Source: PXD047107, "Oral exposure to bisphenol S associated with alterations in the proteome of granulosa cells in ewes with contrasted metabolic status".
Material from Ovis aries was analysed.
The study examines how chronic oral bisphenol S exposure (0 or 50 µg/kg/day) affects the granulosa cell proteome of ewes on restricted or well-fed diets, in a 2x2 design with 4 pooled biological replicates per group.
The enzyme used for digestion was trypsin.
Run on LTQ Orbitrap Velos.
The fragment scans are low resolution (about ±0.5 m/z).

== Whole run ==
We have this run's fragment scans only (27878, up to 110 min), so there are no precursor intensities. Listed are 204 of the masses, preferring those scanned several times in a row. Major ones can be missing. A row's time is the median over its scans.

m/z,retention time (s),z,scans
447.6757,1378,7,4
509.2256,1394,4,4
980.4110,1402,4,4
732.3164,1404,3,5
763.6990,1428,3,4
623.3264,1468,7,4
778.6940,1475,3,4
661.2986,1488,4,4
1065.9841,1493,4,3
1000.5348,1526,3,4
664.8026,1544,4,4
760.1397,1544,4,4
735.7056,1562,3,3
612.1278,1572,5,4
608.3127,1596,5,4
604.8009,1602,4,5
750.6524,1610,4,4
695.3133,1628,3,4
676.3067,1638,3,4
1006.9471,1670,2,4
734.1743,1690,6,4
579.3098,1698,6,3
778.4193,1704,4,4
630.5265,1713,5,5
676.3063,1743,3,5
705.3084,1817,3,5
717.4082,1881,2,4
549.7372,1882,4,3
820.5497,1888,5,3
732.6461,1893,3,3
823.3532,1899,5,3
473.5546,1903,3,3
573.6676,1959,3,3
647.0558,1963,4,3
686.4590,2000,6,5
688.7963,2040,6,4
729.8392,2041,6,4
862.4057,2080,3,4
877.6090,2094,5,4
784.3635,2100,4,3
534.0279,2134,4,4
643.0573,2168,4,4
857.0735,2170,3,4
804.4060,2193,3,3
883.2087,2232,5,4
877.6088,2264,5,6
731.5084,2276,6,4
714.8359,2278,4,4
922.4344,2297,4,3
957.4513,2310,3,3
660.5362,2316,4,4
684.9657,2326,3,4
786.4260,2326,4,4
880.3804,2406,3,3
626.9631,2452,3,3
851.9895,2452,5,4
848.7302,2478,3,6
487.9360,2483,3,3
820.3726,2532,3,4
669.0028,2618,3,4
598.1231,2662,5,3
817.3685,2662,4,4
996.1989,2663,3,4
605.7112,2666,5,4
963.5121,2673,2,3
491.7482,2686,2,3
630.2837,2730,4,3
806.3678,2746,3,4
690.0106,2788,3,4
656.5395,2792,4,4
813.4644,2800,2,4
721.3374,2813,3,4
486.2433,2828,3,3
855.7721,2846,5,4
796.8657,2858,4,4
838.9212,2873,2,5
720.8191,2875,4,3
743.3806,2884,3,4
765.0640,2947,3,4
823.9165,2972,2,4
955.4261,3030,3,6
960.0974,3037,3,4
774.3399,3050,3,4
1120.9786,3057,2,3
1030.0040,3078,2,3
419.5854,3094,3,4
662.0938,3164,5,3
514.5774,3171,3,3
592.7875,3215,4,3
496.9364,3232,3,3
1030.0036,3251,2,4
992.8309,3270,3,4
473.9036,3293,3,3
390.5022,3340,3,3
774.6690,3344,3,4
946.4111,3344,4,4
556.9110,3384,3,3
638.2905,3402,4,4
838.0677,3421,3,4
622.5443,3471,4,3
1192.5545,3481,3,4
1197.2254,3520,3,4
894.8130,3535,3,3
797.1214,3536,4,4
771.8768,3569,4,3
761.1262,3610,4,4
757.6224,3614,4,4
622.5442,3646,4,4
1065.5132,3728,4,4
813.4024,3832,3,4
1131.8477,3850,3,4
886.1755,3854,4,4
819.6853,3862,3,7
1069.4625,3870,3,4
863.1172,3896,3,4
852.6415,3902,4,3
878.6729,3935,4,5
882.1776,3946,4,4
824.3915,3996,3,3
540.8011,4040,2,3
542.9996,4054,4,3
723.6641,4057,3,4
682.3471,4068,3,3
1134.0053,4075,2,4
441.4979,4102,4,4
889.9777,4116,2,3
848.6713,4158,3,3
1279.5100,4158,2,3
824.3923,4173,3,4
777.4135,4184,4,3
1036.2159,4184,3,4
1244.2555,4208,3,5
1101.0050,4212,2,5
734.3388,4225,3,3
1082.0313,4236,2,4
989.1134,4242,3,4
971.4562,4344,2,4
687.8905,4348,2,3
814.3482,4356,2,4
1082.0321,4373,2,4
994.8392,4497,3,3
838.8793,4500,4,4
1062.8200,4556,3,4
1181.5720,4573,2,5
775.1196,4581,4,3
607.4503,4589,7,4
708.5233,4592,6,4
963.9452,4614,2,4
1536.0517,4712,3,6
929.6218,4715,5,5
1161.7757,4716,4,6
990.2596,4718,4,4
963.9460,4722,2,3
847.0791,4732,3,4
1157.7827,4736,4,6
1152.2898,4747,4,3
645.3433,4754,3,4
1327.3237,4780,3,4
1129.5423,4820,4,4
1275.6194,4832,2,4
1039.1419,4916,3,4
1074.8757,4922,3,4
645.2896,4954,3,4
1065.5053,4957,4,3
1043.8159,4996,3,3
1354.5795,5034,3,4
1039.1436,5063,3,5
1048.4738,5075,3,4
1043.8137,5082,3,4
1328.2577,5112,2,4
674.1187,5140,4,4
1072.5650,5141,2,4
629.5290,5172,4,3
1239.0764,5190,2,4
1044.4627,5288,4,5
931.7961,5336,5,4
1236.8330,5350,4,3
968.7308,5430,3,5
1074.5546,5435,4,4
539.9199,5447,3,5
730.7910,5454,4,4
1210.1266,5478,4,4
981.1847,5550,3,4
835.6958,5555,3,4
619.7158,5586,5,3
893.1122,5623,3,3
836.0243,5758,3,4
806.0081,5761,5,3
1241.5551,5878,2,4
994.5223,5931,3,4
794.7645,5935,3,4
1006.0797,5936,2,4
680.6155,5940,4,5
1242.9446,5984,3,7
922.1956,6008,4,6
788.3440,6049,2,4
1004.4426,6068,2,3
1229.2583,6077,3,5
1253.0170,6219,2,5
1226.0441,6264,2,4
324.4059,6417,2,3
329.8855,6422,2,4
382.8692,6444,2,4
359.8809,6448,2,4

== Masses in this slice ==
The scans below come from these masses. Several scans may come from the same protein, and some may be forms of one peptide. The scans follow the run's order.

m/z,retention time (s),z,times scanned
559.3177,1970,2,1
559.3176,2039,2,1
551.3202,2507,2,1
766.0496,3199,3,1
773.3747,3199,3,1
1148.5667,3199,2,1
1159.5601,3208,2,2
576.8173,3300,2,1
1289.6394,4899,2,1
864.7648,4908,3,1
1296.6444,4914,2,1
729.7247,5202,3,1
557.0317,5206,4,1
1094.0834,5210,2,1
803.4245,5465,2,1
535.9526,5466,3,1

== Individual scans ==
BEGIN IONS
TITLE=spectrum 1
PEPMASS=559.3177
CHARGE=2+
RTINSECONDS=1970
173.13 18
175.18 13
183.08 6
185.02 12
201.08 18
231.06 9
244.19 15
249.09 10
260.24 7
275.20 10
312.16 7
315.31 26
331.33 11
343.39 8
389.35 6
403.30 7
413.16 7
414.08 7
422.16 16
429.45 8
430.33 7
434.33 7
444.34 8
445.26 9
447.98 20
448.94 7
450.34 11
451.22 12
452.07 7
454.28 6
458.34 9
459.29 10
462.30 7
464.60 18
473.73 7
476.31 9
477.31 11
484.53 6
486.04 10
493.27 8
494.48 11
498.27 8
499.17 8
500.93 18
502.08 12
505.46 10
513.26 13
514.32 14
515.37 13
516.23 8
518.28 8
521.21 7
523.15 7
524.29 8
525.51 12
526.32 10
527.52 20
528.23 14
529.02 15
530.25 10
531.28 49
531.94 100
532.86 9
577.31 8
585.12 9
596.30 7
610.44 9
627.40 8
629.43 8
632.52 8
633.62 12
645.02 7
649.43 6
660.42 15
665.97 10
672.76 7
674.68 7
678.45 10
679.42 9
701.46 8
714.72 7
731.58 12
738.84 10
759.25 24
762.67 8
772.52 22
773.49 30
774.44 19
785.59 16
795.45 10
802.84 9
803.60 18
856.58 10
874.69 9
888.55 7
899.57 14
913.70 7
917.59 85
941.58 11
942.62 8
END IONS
Peptide call: TVGTVM(+15.99)VVAPK [99%]
Ions assigned: a2 (173.13); b2-H2O (183.08); b2 (201.08); y2 (244.19); y3 (315.31); b5 (458.34); y5 (513.26); a6 (577.31); y6 (660.42); b8 (803.60); b9-H2O (856.58); y9 (917.59)

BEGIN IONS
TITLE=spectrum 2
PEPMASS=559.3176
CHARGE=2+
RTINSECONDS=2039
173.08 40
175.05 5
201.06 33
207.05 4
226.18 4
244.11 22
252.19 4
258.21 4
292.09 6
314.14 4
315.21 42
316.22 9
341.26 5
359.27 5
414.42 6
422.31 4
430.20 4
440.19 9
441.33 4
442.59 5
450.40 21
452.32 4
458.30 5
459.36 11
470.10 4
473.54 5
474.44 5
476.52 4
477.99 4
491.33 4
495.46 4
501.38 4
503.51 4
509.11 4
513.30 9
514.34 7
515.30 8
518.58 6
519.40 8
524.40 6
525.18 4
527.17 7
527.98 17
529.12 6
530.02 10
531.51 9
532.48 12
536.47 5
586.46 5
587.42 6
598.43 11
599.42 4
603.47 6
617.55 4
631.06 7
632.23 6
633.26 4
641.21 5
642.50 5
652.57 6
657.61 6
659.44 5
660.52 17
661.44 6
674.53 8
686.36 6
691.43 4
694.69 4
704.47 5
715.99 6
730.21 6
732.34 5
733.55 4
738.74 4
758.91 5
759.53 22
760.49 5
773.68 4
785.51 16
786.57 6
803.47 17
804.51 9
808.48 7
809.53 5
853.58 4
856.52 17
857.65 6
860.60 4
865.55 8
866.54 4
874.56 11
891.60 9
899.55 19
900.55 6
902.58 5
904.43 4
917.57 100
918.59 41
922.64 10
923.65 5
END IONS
Same precursor as scan 1. The peaks in common include that scan's b2, b5, b8, y2, y3, y5, y6 and y9.
Peptide call: TVGTVM(+15.99)VVAPK [99%]
Ions assigned: a2 (173.08); b2 (201.06); y2 (244.11); b3 (258.21); y3 (315.21); b4-H2O (341.26); b4 (359.27); y4 (414.42); b5-H2O (440.19); b5 (458.30); y9++ (459.36); y5 (513.30); y6 (660.52); y6 iso1 (661.44); b7-H2O (686.36); b7 (704.47); y7 (759.53); y7 iso1 (760.49); b8-H2O (785.51); b8-H2O iso1 (786.57); b8 (803.47); b8 iso1 (804.51); b9-H2O (856.52); b9-H2O iso1 (857.65); y8 (860.60); b9 (874.56); y9-H2O (899.55); y9 (917.57); y9 iso1 (918.59)

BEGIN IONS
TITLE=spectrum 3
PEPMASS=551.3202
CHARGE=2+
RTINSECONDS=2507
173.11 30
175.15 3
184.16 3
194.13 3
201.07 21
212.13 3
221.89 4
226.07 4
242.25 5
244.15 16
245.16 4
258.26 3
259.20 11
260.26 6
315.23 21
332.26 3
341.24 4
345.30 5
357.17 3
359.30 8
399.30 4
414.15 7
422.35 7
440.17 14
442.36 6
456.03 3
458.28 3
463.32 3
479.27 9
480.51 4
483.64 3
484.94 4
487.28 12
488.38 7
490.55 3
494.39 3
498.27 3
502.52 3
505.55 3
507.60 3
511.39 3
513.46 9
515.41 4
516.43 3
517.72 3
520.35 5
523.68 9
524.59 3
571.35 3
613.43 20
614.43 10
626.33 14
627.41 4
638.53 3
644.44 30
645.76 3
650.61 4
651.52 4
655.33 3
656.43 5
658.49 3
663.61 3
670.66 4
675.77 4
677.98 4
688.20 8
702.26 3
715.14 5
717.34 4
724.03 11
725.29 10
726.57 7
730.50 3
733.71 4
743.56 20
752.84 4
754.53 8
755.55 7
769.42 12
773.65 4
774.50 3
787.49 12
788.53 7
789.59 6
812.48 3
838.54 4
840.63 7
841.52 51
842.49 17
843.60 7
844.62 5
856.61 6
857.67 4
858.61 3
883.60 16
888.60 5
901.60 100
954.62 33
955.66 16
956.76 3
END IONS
Against scan 2, this peptide measures about 15.99 Da lighter. The peaks in common include that scan's b2, b3, b4, b5, y2, y3 and y5. Moved by the same mass: scan 2's b8 to 787.49, y6 to 644.44, y7 to 743.56, y9 to 901.60.
Peptide call: TVGTVMVVAPK [99%]
Ions assigned: a2 (173.11); b2 (201.07); y2 (244.15); b3 (258.26); y3 (315.23); b4-H2O (341.24); b4 (359.30); b5-H2O (440.17); b5 (458.28); y5 (513.46); b6-H2O (571.35); y6 (644.44); y7 (743.56); b8-H2O (769.42); b8 (787.49); b8 iso1 (788.53); y9-H2O (883.60); y9 (901.60)

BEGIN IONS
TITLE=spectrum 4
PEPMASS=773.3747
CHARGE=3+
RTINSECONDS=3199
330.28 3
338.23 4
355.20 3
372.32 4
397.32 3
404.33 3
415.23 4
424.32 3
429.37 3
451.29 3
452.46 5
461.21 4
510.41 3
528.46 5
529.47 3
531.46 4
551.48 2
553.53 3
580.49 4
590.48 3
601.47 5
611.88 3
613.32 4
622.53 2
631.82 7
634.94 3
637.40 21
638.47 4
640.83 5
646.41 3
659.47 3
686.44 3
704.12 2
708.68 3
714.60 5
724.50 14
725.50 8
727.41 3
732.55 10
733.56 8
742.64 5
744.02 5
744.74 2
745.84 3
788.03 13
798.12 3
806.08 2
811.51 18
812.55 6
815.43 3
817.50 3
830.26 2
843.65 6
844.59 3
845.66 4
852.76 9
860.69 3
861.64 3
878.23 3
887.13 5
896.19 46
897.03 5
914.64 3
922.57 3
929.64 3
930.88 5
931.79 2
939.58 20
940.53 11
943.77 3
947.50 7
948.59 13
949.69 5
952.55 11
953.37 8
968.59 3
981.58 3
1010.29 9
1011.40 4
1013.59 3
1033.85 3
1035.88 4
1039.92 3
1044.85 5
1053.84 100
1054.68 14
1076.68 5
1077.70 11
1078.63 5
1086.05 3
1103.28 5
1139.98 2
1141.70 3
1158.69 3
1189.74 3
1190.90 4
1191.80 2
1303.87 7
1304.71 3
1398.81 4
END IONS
Peptide call: IVSDISEGQVETVQSSPTTYR with a sodium ion in place of a proton (+21.982 Da) (unlocalised) [90%]
Ions assigned: y2 (338.23); b4 (415.23); b5 (528.46); y5 (637.40); y5 iso1 (638.47); y6 (724.50); y6 iso1 (725.50); y14++ (788.03); y7 (811.51); y7 iso1 (812.55); y15++ (852.76); y16++ (896.19); b9 (929.64); y8 (939.58); y17++ (952.55); y18++ (1010.29); y19++ (1053.84)

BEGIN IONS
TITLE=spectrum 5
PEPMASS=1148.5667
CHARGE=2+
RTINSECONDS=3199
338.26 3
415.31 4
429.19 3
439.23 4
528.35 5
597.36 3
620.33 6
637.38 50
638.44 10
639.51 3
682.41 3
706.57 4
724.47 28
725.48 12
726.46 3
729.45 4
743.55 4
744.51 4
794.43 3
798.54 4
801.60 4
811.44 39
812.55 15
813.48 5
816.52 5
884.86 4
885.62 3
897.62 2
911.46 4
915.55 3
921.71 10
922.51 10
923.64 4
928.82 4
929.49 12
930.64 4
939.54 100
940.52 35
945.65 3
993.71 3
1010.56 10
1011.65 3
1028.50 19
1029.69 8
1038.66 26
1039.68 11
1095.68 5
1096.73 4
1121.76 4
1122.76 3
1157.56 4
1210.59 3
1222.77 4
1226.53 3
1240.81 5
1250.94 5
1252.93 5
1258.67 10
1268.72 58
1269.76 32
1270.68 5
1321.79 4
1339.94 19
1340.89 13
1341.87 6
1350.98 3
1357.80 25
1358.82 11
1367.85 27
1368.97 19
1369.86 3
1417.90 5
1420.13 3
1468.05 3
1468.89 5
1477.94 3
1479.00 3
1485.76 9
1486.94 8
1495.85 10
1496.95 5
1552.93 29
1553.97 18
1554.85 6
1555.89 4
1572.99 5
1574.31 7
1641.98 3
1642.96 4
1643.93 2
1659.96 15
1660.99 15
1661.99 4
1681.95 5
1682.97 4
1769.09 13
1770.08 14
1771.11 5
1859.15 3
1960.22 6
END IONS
Relative to scan 4, this peptide measures about 21.98 Da lighter. The peaks in common include that scan's b4, b5, b9, y2, y5, y6, y7 and y8.
Peptide call: IVSDISEGQVETVQSSPTTYR [99%]
Ions assigned: y2 (338.26); b4 (415.31); y3 (439.23); b5 (528.35); b6-H2O (597.36); y5-NH3 (620.33); y5 (637.38); y5 iso1 (638.44); y6-H2O (706.57); y6 (724.47); y6 iso1 (725.48); y7-NH3 (794.43); b8 (801.60); y7 (811.44); y7 iso1 (812.55); b9-H2O (911.46); b9 (929.49); b9 iso1 (930.64); y8 (939.54); y8 iso1 (940.52); b10-H2O (1010.56); b10 (1028.50); b10 iso1 (1029.69); y9 (1038.66); y9 iso1 (1039.68); y10-H2O (1121.76); b11 (1157.56); b12-H2O (1240.81); b12 (1258.67); y11 (1268.72); y11 iso1 (1269.76); b13-H2O (1339.94); b13-H2O iso1 (1340.89); b13 (1357.80); b13 iso1 (1358.82); y12 (1367.85); y12 iso1 (1368.97); b14-NH3 (1468.89); y13-H2O (1477.94); b14 (1485.76); b14 iso1 (1486.94); y13 (1495.85); y13 iso1 (1496.95); y14 (1552.93); y14 iso1 (1553.97); b15 (1572.99); b16-H2O (1641.98); b16-NH3 (1642.96); b16-NH3 iso1 (1643.93); b16 (1659.96); b16 iso1 (1660.99); y15 (1681.95); y15 iso1 (1682.97); y16 (1769.09); y16 iso1 (1770.08)

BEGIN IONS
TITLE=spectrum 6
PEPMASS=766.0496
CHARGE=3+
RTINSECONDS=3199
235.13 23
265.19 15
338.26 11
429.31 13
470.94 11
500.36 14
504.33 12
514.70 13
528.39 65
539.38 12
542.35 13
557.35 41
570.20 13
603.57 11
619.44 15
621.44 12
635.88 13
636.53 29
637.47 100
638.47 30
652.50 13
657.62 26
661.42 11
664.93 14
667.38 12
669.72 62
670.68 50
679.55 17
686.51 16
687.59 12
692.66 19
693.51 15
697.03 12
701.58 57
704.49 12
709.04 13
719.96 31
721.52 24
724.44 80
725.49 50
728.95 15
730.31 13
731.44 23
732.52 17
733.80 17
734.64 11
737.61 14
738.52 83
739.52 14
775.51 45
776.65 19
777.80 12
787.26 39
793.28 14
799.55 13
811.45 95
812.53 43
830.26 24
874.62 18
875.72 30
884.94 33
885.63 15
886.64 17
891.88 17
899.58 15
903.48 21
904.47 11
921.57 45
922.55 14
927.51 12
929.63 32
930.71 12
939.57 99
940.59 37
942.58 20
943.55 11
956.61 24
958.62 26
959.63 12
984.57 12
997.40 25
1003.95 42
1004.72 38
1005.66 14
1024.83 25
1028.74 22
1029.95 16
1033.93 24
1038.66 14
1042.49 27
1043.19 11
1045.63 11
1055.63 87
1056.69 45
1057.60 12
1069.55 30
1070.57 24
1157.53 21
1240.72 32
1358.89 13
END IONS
Same neutral mass as scan 5, in a different charge state and at about the same time. The peaks in common include scan 5's b5, y2, y5, y6, y7, y8 and y9.
Peptide call: IVSDISEGQVETVQSSPTTYR [99%]
Ions assigned: y2 (338.26); a5 (500.36); b5 (528.39); y5-H2O (619.44); y5 (637.47); y5 iso1 (638.47); b13++ (679.55); y6 (724.44); b15++ (787.26); y7 (811.45); y7 iso1 (812.53); y16++ (884.94); b18++ or b9 (929.63); y8 (939.57); y8 iso1 (940.59); y9 (1038.66); y19++ (1042.49); b12-H2O (1240.72)

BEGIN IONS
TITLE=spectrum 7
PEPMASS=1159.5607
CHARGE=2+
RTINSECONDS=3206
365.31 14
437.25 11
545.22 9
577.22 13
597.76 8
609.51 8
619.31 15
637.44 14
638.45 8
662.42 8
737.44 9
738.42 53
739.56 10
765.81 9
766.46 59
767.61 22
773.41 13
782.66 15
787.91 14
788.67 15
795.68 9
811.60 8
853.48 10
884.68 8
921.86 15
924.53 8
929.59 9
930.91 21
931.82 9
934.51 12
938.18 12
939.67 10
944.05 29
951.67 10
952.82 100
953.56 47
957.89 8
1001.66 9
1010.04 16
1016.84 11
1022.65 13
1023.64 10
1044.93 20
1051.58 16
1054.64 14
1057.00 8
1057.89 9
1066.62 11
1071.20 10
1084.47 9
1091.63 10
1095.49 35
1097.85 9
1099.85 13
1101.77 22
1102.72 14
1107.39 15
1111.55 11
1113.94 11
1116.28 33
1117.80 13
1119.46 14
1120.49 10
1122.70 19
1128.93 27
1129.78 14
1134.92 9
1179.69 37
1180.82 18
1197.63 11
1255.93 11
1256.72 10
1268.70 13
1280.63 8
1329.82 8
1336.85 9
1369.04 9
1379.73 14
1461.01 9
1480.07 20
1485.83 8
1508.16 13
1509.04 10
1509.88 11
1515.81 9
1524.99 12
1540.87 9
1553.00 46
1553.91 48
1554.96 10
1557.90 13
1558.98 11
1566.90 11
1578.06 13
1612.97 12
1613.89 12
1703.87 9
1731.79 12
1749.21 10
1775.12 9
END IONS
Same neutral mass as scan 4, at another charge and at about the same time. A modification may sit on another residue here, which would move the fragments between the two sites. Recurring here: scan 4's y7, y8 and y18++.
Peptide call: IVSDISEGQVETVQSSPTTYR, carrying a sodium ion in place of a proton (+21.982 Da) at an undetermined site [90%]
Ions assigned: b4 (437.25); a6 (609.51); b6-H2O (619.31); y5 or b6 (637.44); a7 (738.42); b7 (766.46); b7 iso1 (767.61); y7 (811.60); b9-NH3 (934.51); y8 (939.67); b9 (951.67); y18++ (1010.04); y10-NH3 (1122.70); b11 (1179.69); b11 iso1 (1180.82); y11 (1268.70); b12 (1280.63); b13 (1379.73); y14 (1553.00); y14 iso1 (1553.91)

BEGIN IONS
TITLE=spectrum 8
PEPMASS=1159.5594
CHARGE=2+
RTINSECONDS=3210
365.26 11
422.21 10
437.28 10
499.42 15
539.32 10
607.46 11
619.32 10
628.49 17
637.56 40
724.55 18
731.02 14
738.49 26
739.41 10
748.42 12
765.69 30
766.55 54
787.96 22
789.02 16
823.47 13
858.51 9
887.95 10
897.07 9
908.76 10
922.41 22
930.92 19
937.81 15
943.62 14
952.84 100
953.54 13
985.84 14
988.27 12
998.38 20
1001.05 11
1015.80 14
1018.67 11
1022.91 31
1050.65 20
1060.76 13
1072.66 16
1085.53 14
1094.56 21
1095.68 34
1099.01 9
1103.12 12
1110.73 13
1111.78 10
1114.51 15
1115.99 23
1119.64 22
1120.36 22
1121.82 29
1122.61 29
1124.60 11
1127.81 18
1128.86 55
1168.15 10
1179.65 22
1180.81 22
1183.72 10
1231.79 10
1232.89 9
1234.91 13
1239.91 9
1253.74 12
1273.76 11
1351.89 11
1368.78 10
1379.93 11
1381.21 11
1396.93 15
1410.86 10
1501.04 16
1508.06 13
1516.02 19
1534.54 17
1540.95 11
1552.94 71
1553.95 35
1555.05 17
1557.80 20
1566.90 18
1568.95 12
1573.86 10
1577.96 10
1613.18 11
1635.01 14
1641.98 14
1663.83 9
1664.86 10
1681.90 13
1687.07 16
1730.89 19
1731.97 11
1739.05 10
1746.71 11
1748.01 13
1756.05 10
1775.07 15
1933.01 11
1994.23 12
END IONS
The same precursor as scan 7 and at about the same time. Recurring here: that scan's b4, b7, b11, b13 and y14.
Peptide call: IVSDISEGQVETVQSSPTTYR with a sodium ion in place of a proton (+21.982 Da) (unlocalised) [90%]
Ions assigned: b4 (437.28); y5 or b6 (637.56); y6 (724.55); a7 (738.49); b7-H2O or y13++ (748.42); b7 (766.55); b8 (823.47); b10 (1050.65); b11 (1179.65); b13 (1379.93); y14 (1552.94); y14 iso1 (1553.95); a15 (1566.90); b15-NH3 (1577.96); y15 or b16 (1681.90)

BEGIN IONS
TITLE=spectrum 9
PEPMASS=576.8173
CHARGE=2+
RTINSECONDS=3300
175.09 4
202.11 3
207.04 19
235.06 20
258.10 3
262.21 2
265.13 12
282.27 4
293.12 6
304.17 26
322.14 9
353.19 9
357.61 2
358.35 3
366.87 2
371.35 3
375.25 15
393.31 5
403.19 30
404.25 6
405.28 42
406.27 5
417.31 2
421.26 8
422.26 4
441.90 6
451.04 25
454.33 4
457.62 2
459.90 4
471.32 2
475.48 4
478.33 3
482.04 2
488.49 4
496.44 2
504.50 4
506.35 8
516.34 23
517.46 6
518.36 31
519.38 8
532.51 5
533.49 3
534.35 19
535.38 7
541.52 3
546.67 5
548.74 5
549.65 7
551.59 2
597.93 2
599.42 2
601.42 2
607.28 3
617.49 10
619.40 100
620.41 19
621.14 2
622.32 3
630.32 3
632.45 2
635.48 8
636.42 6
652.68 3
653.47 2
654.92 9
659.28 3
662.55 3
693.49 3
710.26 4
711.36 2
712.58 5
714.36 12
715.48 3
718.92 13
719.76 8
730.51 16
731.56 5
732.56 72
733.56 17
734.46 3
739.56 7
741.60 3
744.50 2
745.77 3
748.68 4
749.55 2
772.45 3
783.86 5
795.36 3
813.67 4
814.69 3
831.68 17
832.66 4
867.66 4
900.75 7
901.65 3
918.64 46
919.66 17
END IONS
Peptide call: AYSVLTITER [99%]
Ions assigned: y1 (175.09); a2 (207.04); b2 (235.06); y2 or b3-H2O (304.17); b3 (322.14); a4 (393.31); b4-H2O (403.19); b4-H2O iso1 (404.25); y3 (405.28); y3 iso1 (406.27); b4 (421.26); y8-H2O++ (451.04); b5-H2O (516.34); b5-H2O iso1 (517.46); y4 (518.36); y4 iso1 (519.38); b5 (534.35); b5 iso1 (535.38); y5-H2O (601.42); b6-H2O (617.49); y5 (619.40); y5 iso1 (620.41); b6 (635.48); b7-H2O (730.51); b7-H2O iso1 (731.56); y6 (732.56); y6 iso1 (733.56); y7 (831.68); y7 iso1 (832.66); y8 (918.64); y8 iso1 (919.66)

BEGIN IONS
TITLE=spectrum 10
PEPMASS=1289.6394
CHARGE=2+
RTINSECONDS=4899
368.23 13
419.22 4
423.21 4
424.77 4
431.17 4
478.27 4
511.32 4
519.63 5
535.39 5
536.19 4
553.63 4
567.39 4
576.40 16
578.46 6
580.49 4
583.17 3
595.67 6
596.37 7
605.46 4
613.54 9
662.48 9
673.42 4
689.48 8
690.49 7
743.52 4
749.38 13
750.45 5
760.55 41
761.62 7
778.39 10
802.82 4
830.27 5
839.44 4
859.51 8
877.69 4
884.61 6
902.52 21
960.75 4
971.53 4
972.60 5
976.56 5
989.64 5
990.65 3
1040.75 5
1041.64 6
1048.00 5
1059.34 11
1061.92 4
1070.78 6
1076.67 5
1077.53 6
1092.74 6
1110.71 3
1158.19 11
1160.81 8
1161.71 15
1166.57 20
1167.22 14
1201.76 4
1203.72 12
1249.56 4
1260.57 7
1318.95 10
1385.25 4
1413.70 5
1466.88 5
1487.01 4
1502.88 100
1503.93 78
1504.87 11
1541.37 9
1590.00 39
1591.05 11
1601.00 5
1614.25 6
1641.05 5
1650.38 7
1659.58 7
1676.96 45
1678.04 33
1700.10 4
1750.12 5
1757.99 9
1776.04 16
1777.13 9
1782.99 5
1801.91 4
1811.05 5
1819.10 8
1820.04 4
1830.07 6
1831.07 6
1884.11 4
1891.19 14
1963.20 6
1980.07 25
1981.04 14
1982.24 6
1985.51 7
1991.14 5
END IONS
Peptide call: VFPLVSC(+57.02)VSSPSDENTVALGC(+57.02)LAR [99%]
Ions assigned: y5 (576.40); y6 (689.48); y7 (760.55); y7 iso1 (761.62); y8 (859.51); b8-H2O (884.61); b8 (902.52); y9 (960.75); b9 (989.64); b9 iso1 (990.65); b10 (1076.67); y22++ (1166.57); y11 (1203.72); y12 (1318.95); y14 (1502.88); y14 iso1 (1503.93); b14 (1504.87); y15 (1590.00); y15 iso1 (1591.05); b15-H2O (1601.00); y16 (1676.96); y16 iso1 (1678.04); y17-H2O (1757.99); y17 (1776.04); y17 iso1 (1777.13); b17-NH3 (1801.91); b17 (1819.10); b17 iso1 (1820.04)

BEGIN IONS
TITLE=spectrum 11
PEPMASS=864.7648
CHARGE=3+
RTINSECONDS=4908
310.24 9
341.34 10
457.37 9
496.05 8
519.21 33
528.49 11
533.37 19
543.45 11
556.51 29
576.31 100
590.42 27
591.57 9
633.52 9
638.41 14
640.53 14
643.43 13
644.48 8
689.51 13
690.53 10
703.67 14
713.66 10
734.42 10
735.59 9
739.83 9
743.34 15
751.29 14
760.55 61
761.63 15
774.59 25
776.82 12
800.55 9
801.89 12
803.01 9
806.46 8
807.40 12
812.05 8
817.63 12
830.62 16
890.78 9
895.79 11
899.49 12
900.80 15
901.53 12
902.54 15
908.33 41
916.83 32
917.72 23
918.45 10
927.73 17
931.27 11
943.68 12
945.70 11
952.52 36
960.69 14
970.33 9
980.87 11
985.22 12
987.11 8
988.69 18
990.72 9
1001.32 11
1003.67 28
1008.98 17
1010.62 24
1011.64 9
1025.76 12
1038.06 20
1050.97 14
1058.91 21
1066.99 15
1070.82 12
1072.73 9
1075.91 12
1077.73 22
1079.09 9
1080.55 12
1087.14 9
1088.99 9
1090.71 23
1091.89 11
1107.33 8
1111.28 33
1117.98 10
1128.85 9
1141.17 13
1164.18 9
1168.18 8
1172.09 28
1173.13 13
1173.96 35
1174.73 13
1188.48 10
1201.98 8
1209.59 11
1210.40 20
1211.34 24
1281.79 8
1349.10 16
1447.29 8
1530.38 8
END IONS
Peptide call: unassigned

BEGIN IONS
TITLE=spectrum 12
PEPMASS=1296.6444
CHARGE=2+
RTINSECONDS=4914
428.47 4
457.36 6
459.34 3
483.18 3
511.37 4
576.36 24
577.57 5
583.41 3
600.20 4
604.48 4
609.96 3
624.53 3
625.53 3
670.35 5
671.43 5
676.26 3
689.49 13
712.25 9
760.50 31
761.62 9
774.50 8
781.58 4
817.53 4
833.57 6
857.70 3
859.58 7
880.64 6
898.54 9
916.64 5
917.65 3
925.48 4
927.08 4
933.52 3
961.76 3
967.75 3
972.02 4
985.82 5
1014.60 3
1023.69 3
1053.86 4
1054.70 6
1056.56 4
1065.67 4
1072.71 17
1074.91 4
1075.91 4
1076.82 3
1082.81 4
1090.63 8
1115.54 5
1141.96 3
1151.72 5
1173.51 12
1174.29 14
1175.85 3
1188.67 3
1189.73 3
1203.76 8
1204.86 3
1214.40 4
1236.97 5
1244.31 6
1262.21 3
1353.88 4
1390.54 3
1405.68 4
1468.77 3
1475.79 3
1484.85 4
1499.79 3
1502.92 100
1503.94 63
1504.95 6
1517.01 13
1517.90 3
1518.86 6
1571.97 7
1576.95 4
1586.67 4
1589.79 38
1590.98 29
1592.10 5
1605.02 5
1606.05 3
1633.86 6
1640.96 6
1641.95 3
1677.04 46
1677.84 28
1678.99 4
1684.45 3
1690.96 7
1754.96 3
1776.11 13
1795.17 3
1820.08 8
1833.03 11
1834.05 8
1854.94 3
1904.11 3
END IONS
Against scan 10, the neutral mass is about 14.01 Da heavier. The peaks in common include that scan's y6, y7, y8, y11, y14, y15, y16 and y17. Moved by the same mass, divided by the ion's charge: scan 10's b8 to 916.64, b10 to 1090.63, b14 to 1518.86, b17 to 1833.03, y22++ to 1173.51.
Peptide call: VFPLVSC(+71.04)VSSPSDENTVALGC(+57.02)LAR [75%]; alternatively something else [25%]
Ions assigned: b4 (457.36); y5 (576.36); y6 (689.49); y7 (760.50); y7 iso1 (761.62); b7 (817.53); y8 (859.58); b8-H2O (898.54); b8 (916.64); b8 iso1 (917.65); b10-H2O (1072.71); b10 (1090.63); y22++ (1173.51); y11 (1203.76); y11 iso1 (1204.86); y14-H2O (1484.85); y14 (1502.92); y14 iso1 (1503.94); b14 (1518.86); y15 (1589.79); y15 iso1 (1590.98); y16 (1677.04); y17 (1776.11); b17 (1833.03); b17 iso1 (1834.05); b18 (1904.11)

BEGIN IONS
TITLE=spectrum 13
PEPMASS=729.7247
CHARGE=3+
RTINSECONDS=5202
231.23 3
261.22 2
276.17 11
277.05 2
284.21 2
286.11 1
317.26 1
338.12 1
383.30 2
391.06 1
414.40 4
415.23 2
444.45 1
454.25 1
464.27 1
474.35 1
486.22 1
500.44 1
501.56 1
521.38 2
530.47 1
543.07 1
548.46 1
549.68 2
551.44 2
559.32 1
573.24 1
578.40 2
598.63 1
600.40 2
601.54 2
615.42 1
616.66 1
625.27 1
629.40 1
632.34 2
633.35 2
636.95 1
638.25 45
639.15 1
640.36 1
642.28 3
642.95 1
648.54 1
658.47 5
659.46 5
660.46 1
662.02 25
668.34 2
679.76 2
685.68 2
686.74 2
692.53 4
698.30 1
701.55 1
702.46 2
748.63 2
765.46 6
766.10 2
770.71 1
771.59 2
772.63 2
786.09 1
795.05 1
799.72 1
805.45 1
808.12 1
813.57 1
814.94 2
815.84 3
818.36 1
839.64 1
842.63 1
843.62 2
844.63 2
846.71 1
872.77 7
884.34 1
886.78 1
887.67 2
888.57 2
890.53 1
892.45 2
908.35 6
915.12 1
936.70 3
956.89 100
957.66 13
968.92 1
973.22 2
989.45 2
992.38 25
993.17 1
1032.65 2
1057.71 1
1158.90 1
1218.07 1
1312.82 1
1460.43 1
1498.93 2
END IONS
Peptide call: GFAPADVFVQWLQKGEPVAK [99%]
Ions assigned: b3 (276.17); y4 (414.40); y6 (600.40); y17+++ (638.25); y11++ (642.28); b7 (658.47); y18+++ (662.02); y13++ (765.46); y15++ (872.77); y16++ (908.35); y17++ (956.89); y18++ (992.38)

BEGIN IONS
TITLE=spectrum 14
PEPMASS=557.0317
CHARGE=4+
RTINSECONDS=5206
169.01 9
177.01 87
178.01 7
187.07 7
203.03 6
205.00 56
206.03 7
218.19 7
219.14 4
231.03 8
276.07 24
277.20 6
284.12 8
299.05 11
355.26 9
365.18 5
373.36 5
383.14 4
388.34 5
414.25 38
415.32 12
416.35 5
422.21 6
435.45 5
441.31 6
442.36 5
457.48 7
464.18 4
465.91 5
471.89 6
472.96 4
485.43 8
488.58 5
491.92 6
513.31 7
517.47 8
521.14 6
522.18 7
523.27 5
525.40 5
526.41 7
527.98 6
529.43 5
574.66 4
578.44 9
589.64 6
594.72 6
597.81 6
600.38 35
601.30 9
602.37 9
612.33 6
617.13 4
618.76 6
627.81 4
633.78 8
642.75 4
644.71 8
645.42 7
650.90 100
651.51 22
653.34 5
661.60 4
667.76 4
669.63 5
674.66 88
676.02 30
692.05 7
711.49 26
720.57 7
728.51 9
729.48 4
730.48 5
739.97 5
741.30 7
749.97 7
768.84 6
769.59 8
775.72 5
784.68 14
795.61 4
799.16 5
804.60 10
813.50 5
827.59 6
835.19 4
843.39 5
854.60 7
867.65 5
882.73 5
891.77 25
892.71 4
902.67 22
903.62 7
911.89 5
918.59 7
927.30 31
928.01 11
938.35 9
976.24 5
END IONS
Peptide call: unassigned

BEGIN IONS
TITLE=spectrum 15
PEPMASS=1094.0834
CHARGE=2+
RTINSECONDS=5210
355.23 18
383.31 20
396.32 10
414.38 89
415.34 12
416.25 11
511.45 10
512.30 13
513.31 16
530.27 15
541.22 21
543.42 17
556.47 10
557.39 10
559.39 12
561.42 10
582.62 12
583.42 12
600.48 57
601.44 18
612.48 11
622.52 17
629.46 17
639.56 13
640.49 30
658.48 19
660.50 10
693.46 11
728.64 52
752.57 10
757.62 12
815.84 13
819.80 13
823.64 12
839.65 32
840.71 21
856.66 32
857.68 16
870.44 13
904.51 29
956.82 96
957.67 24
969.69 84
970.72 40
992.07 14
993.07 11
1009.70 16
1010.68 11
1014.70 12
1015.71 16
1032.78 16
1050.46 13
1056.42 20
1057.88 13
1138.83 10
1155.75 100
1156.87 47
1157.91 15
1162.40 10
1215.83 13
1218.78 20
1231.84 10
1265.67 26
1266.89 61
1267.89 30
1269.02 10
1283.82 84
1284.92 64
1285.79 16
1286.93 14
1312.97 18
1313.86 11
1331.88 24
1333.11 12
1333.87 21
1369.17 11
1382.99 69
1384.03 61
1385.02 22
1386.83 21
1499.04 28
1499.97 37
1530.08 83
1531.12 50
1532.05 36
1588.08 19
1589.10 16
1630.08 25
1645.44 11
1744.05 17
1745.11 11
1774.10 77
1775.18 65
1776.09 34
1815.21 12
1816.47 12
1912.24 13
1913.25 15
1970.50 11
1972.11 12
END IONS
Same neutral mass as scan 13, at another charge and at about the same time. Recurring here: scan 13's b7, y4, y6 and y17++.
Peptide call: GFAPADVFVQWLQKGEPVAK [99%]
Ions assigned: b4-H2O (355.23); y4-H2O (396.32); y4 (414.38); y4 iso1 (415.34); y5 (543.42); b6 (559.39); y6 (600.48); y6 iso1 (601.44); b7-H2O (640.49); b7 (658.48); y7 (728.64); y8 (856.66); y8 iso1 (857.68); b9 (904.51); y17++ (956.82); y9 (969.69); y9 iso1 (970.72); b10-H2O (1014.70); b10-NH3 (1015.71); b10 (1032.78); y10 (1155.75); y10 iso1 (1156.87); b11 (1218.78); y11 (1283.82); y11 iso1 (1284.92); b12 (1331.88); y12 (1382.99); y12 iso1 (1384.03); y13 (1530.08); y13 iso1 (1531.12); b14 (1588.08); b14 iso1 (1589.10); y15 (1744.05); y15 iso1 (1745.11); b16 (1774.10); b16 iso1 (1775.18); y16 (1815.21); y17 (1912.24); y17 iso1 (1913.25)

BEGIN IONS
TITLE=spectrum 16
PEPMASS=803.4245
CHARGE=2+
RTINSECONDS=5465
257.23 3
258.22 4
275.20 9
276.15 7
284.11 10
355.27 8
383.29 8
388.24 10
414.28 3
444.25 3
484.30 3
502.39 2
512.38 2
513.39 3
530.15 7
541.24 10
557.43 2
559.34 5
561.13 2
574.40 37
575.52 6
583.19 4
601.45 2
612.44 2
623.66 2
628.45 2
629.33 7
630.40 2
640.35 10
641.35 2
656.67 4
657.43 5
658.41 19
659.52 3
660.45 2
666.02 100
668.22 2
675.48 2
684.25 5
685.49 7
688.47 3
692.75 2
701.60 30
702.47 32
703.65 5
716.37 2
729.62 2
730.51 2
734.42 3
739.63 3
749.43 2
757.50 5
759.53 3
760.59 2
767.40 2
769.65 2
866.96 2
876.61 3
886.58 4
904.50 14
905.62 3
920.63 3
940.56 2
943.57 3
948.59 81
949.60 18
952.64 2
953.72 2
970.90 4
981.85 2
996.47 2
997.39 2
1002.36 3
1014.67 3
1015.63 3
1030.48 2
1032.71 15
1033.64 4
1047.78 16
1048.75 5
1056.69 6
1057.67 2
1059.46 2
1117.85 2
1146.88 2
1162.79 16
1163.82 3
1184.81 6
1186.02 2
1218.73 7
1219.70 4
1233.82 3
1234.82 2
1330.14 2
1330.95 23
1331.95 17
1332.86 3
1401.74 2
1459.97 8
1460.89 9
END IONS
Relative to scan 15, the neutral mass is about 581.32 Da lighter. Recurring here: scan 15's b6, b7, b9, b10 and b11. Shifted by that mass: scan 15's y8 to 275.20 (y2 here), y9 to 388.24 (y3 here), y10 to 574.40 (y4 here), y11 to 702.47 (y5 here), y13 to 948.59 (y7 here).
Peptide call: GFAPADVFVQWLQK [99%]
Ions assigned: y2-H2O (257.23); y2 (275.20); b4-H2O (355.27); y3 (388.24); b5 (444.25); b6-H2O (541.24); b6 (559.34); y4 (574.40); y4 iso1 (575.52); b7-H2O (640.35); b7-H2O iso1 (641.35); b7 (658.41); b7 iso1 (659.52); y11++ (666.02); y5-NH3 (685.49); y12++ (701.60); y5 (702.47); y5 iso1 (703.65); b9-H2O (886.58); b9 (904.50); b9 iso1 (905.62); y7 (948.59); y7 iso1 (949.60); b10-H2O (1014.67); b10-NH3 (1015.63); b10 (1032.71); b10 iso1 (1033.64); y8 (1047.78); y8 iso1 (1048.75); y9 (1162.79); y9 iso1 (1163.82); b11 (1218.73); b11 iso1 (1219.70); y10 (1233.82); y10 iso1 (1234.82); y11 (1330.95); y11 iso1 (1331.95); y12 (1401.74); b13 (1459.97); b13 iso1 (1460.89)

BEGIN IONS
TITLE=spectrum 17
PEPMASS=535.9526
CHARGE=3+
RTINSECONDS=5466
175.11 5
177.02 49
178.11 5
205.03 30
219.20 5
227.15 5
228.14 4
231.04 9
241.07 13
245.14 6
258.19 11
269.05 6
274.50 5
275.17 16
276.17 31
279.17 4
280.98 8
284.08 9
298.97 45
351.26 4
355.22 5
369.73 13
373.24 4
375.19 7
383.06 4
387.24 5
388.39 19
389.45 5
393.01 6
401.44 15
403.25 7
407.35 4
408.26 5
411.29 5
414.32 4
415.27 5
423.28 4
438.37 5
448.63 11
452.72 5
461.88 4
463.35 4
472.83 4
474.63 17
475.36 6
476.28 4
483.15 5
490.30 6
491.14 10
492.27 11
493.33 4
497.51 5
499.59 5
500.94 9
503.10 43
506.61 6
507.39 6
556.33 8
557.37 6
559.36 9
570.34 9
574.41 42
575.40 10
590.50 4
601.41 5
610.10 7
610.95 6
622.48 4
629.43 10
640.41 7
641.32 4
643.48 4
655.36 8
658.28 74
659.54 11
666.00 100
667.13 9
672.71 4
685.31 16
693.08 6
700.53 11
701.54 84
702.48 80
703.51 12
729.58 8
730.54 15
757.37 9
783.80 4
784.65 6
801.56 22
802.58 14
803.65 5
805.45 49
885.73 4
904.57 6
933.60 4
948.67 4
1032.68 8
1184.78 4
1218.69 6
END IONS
The same neutral mass as scan 16, at another charge and at about the same time. The peaks in common include scan 16's b11, y2, y3, y4, y5, y7, y11++ and y12++.
Peptide call: GFAPADVFVQWLQK [99%]
Ions assigned: a2 (177.02); b2 (205.03); b3-H2O or y2-NH3 (258.19); y2 (275.17); b3 (276.17); b4-H2O (355.22); b4 (373.24); y3 (388.39); y3 iso1 (389.45); y6++ (401.44); b8++ (403.25); y7++ (474.63); b6 (559.36); y4 (574.41); y4 iso1 (575.40); b7-H2O (640.41); b7-H2O iso1 (641.32); b7 (658.28); y11++ (666.00); y12++ (701.54); y5 (702.48); y5 iso1 (703.51); b13++ (730.54); y6 (801.56); y6 iso1 (802.58); b8 (805.45); b9 (904.57); y7 (948.67); b10 (1032.68); b11 (1218.69)

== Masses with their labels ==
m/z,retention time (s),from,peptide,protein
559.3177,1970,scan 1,TVGTVM(+15.99)VVAPK,Ig mu chain C region (A0A835ZX73)
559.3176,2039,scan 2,TVGTVM(+15.99)VVAPK,Ig mu chain C region (A0A835ZX73)
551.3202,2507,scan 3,TVGTVMVVAPK,Ig mu chain C region (A0A835ZX73)
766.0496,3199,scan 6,IVSDISEGQVETVQSSPTTYR,Ig mu chain C region (A0A835ZX73)
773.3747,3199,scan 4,"IVSDISEGQVETVQSSPTTYR, carrying a sodium ion in place of a proton (+21.982 Da) at an undetermined site",Ig mu chain C region (A0A835ZX73)
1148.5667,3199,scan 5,IVSDISEGQVETVQSSPTTYR,Ig mu chain C region (A0A835ZX73)
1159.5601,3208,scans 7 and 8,"IVSDISEGQVETVQSSPTTYR plus a sodium ion in place of a proton (+21.982 Da), site not determined",Ig mu chain C region (A0A835ZX73)
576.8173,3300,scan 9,AYSVLTITER,Ig mu chain C region (A0A835ZX73)
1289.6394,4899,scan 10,VFPLVSC(+57.02)VSSPSDENTVALGC(+57.02)LAR,Ig mu chain C region (A0A835ZX73)
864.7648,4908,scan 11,unlabelled,-
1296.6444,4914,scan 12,VFPLVSC(+71.04)VSSPSDENTVALGC(+57.02)LAR (uncertain),"Ig mu chain C region (A0A835ZX73), if the peptide is right"
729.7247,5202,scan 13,GFAPADVFVQWLQKGEPVAK,Ig mu chain C region (A0A835ZX73)
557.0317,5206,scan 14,unlabelled,-
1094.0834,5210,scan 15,GFAPADVFVQWLQKGEPVAK,Ig mu chain C region (A0A835ZX73)
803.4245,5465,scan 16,GFAPADVFVQWLQK,Ig mu chain C region (A0A835ZX73)
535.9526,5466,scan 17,GFAPADVFVQWLQK,Ig mu chain C region (A0A835ZX73)

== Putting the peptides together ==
- Scans 1, 2, 3, 4, 5, 6, 7, 8, 9, 10, 13, 15, 16 and 17: 6 peptides of Ig mu chain C region (JEQ12_008126, A0A835ZX73). These scans cover residues 70-93, 161-171, 222-252 and 419-438 of its 1396 residues. Scan 12 may belong here too.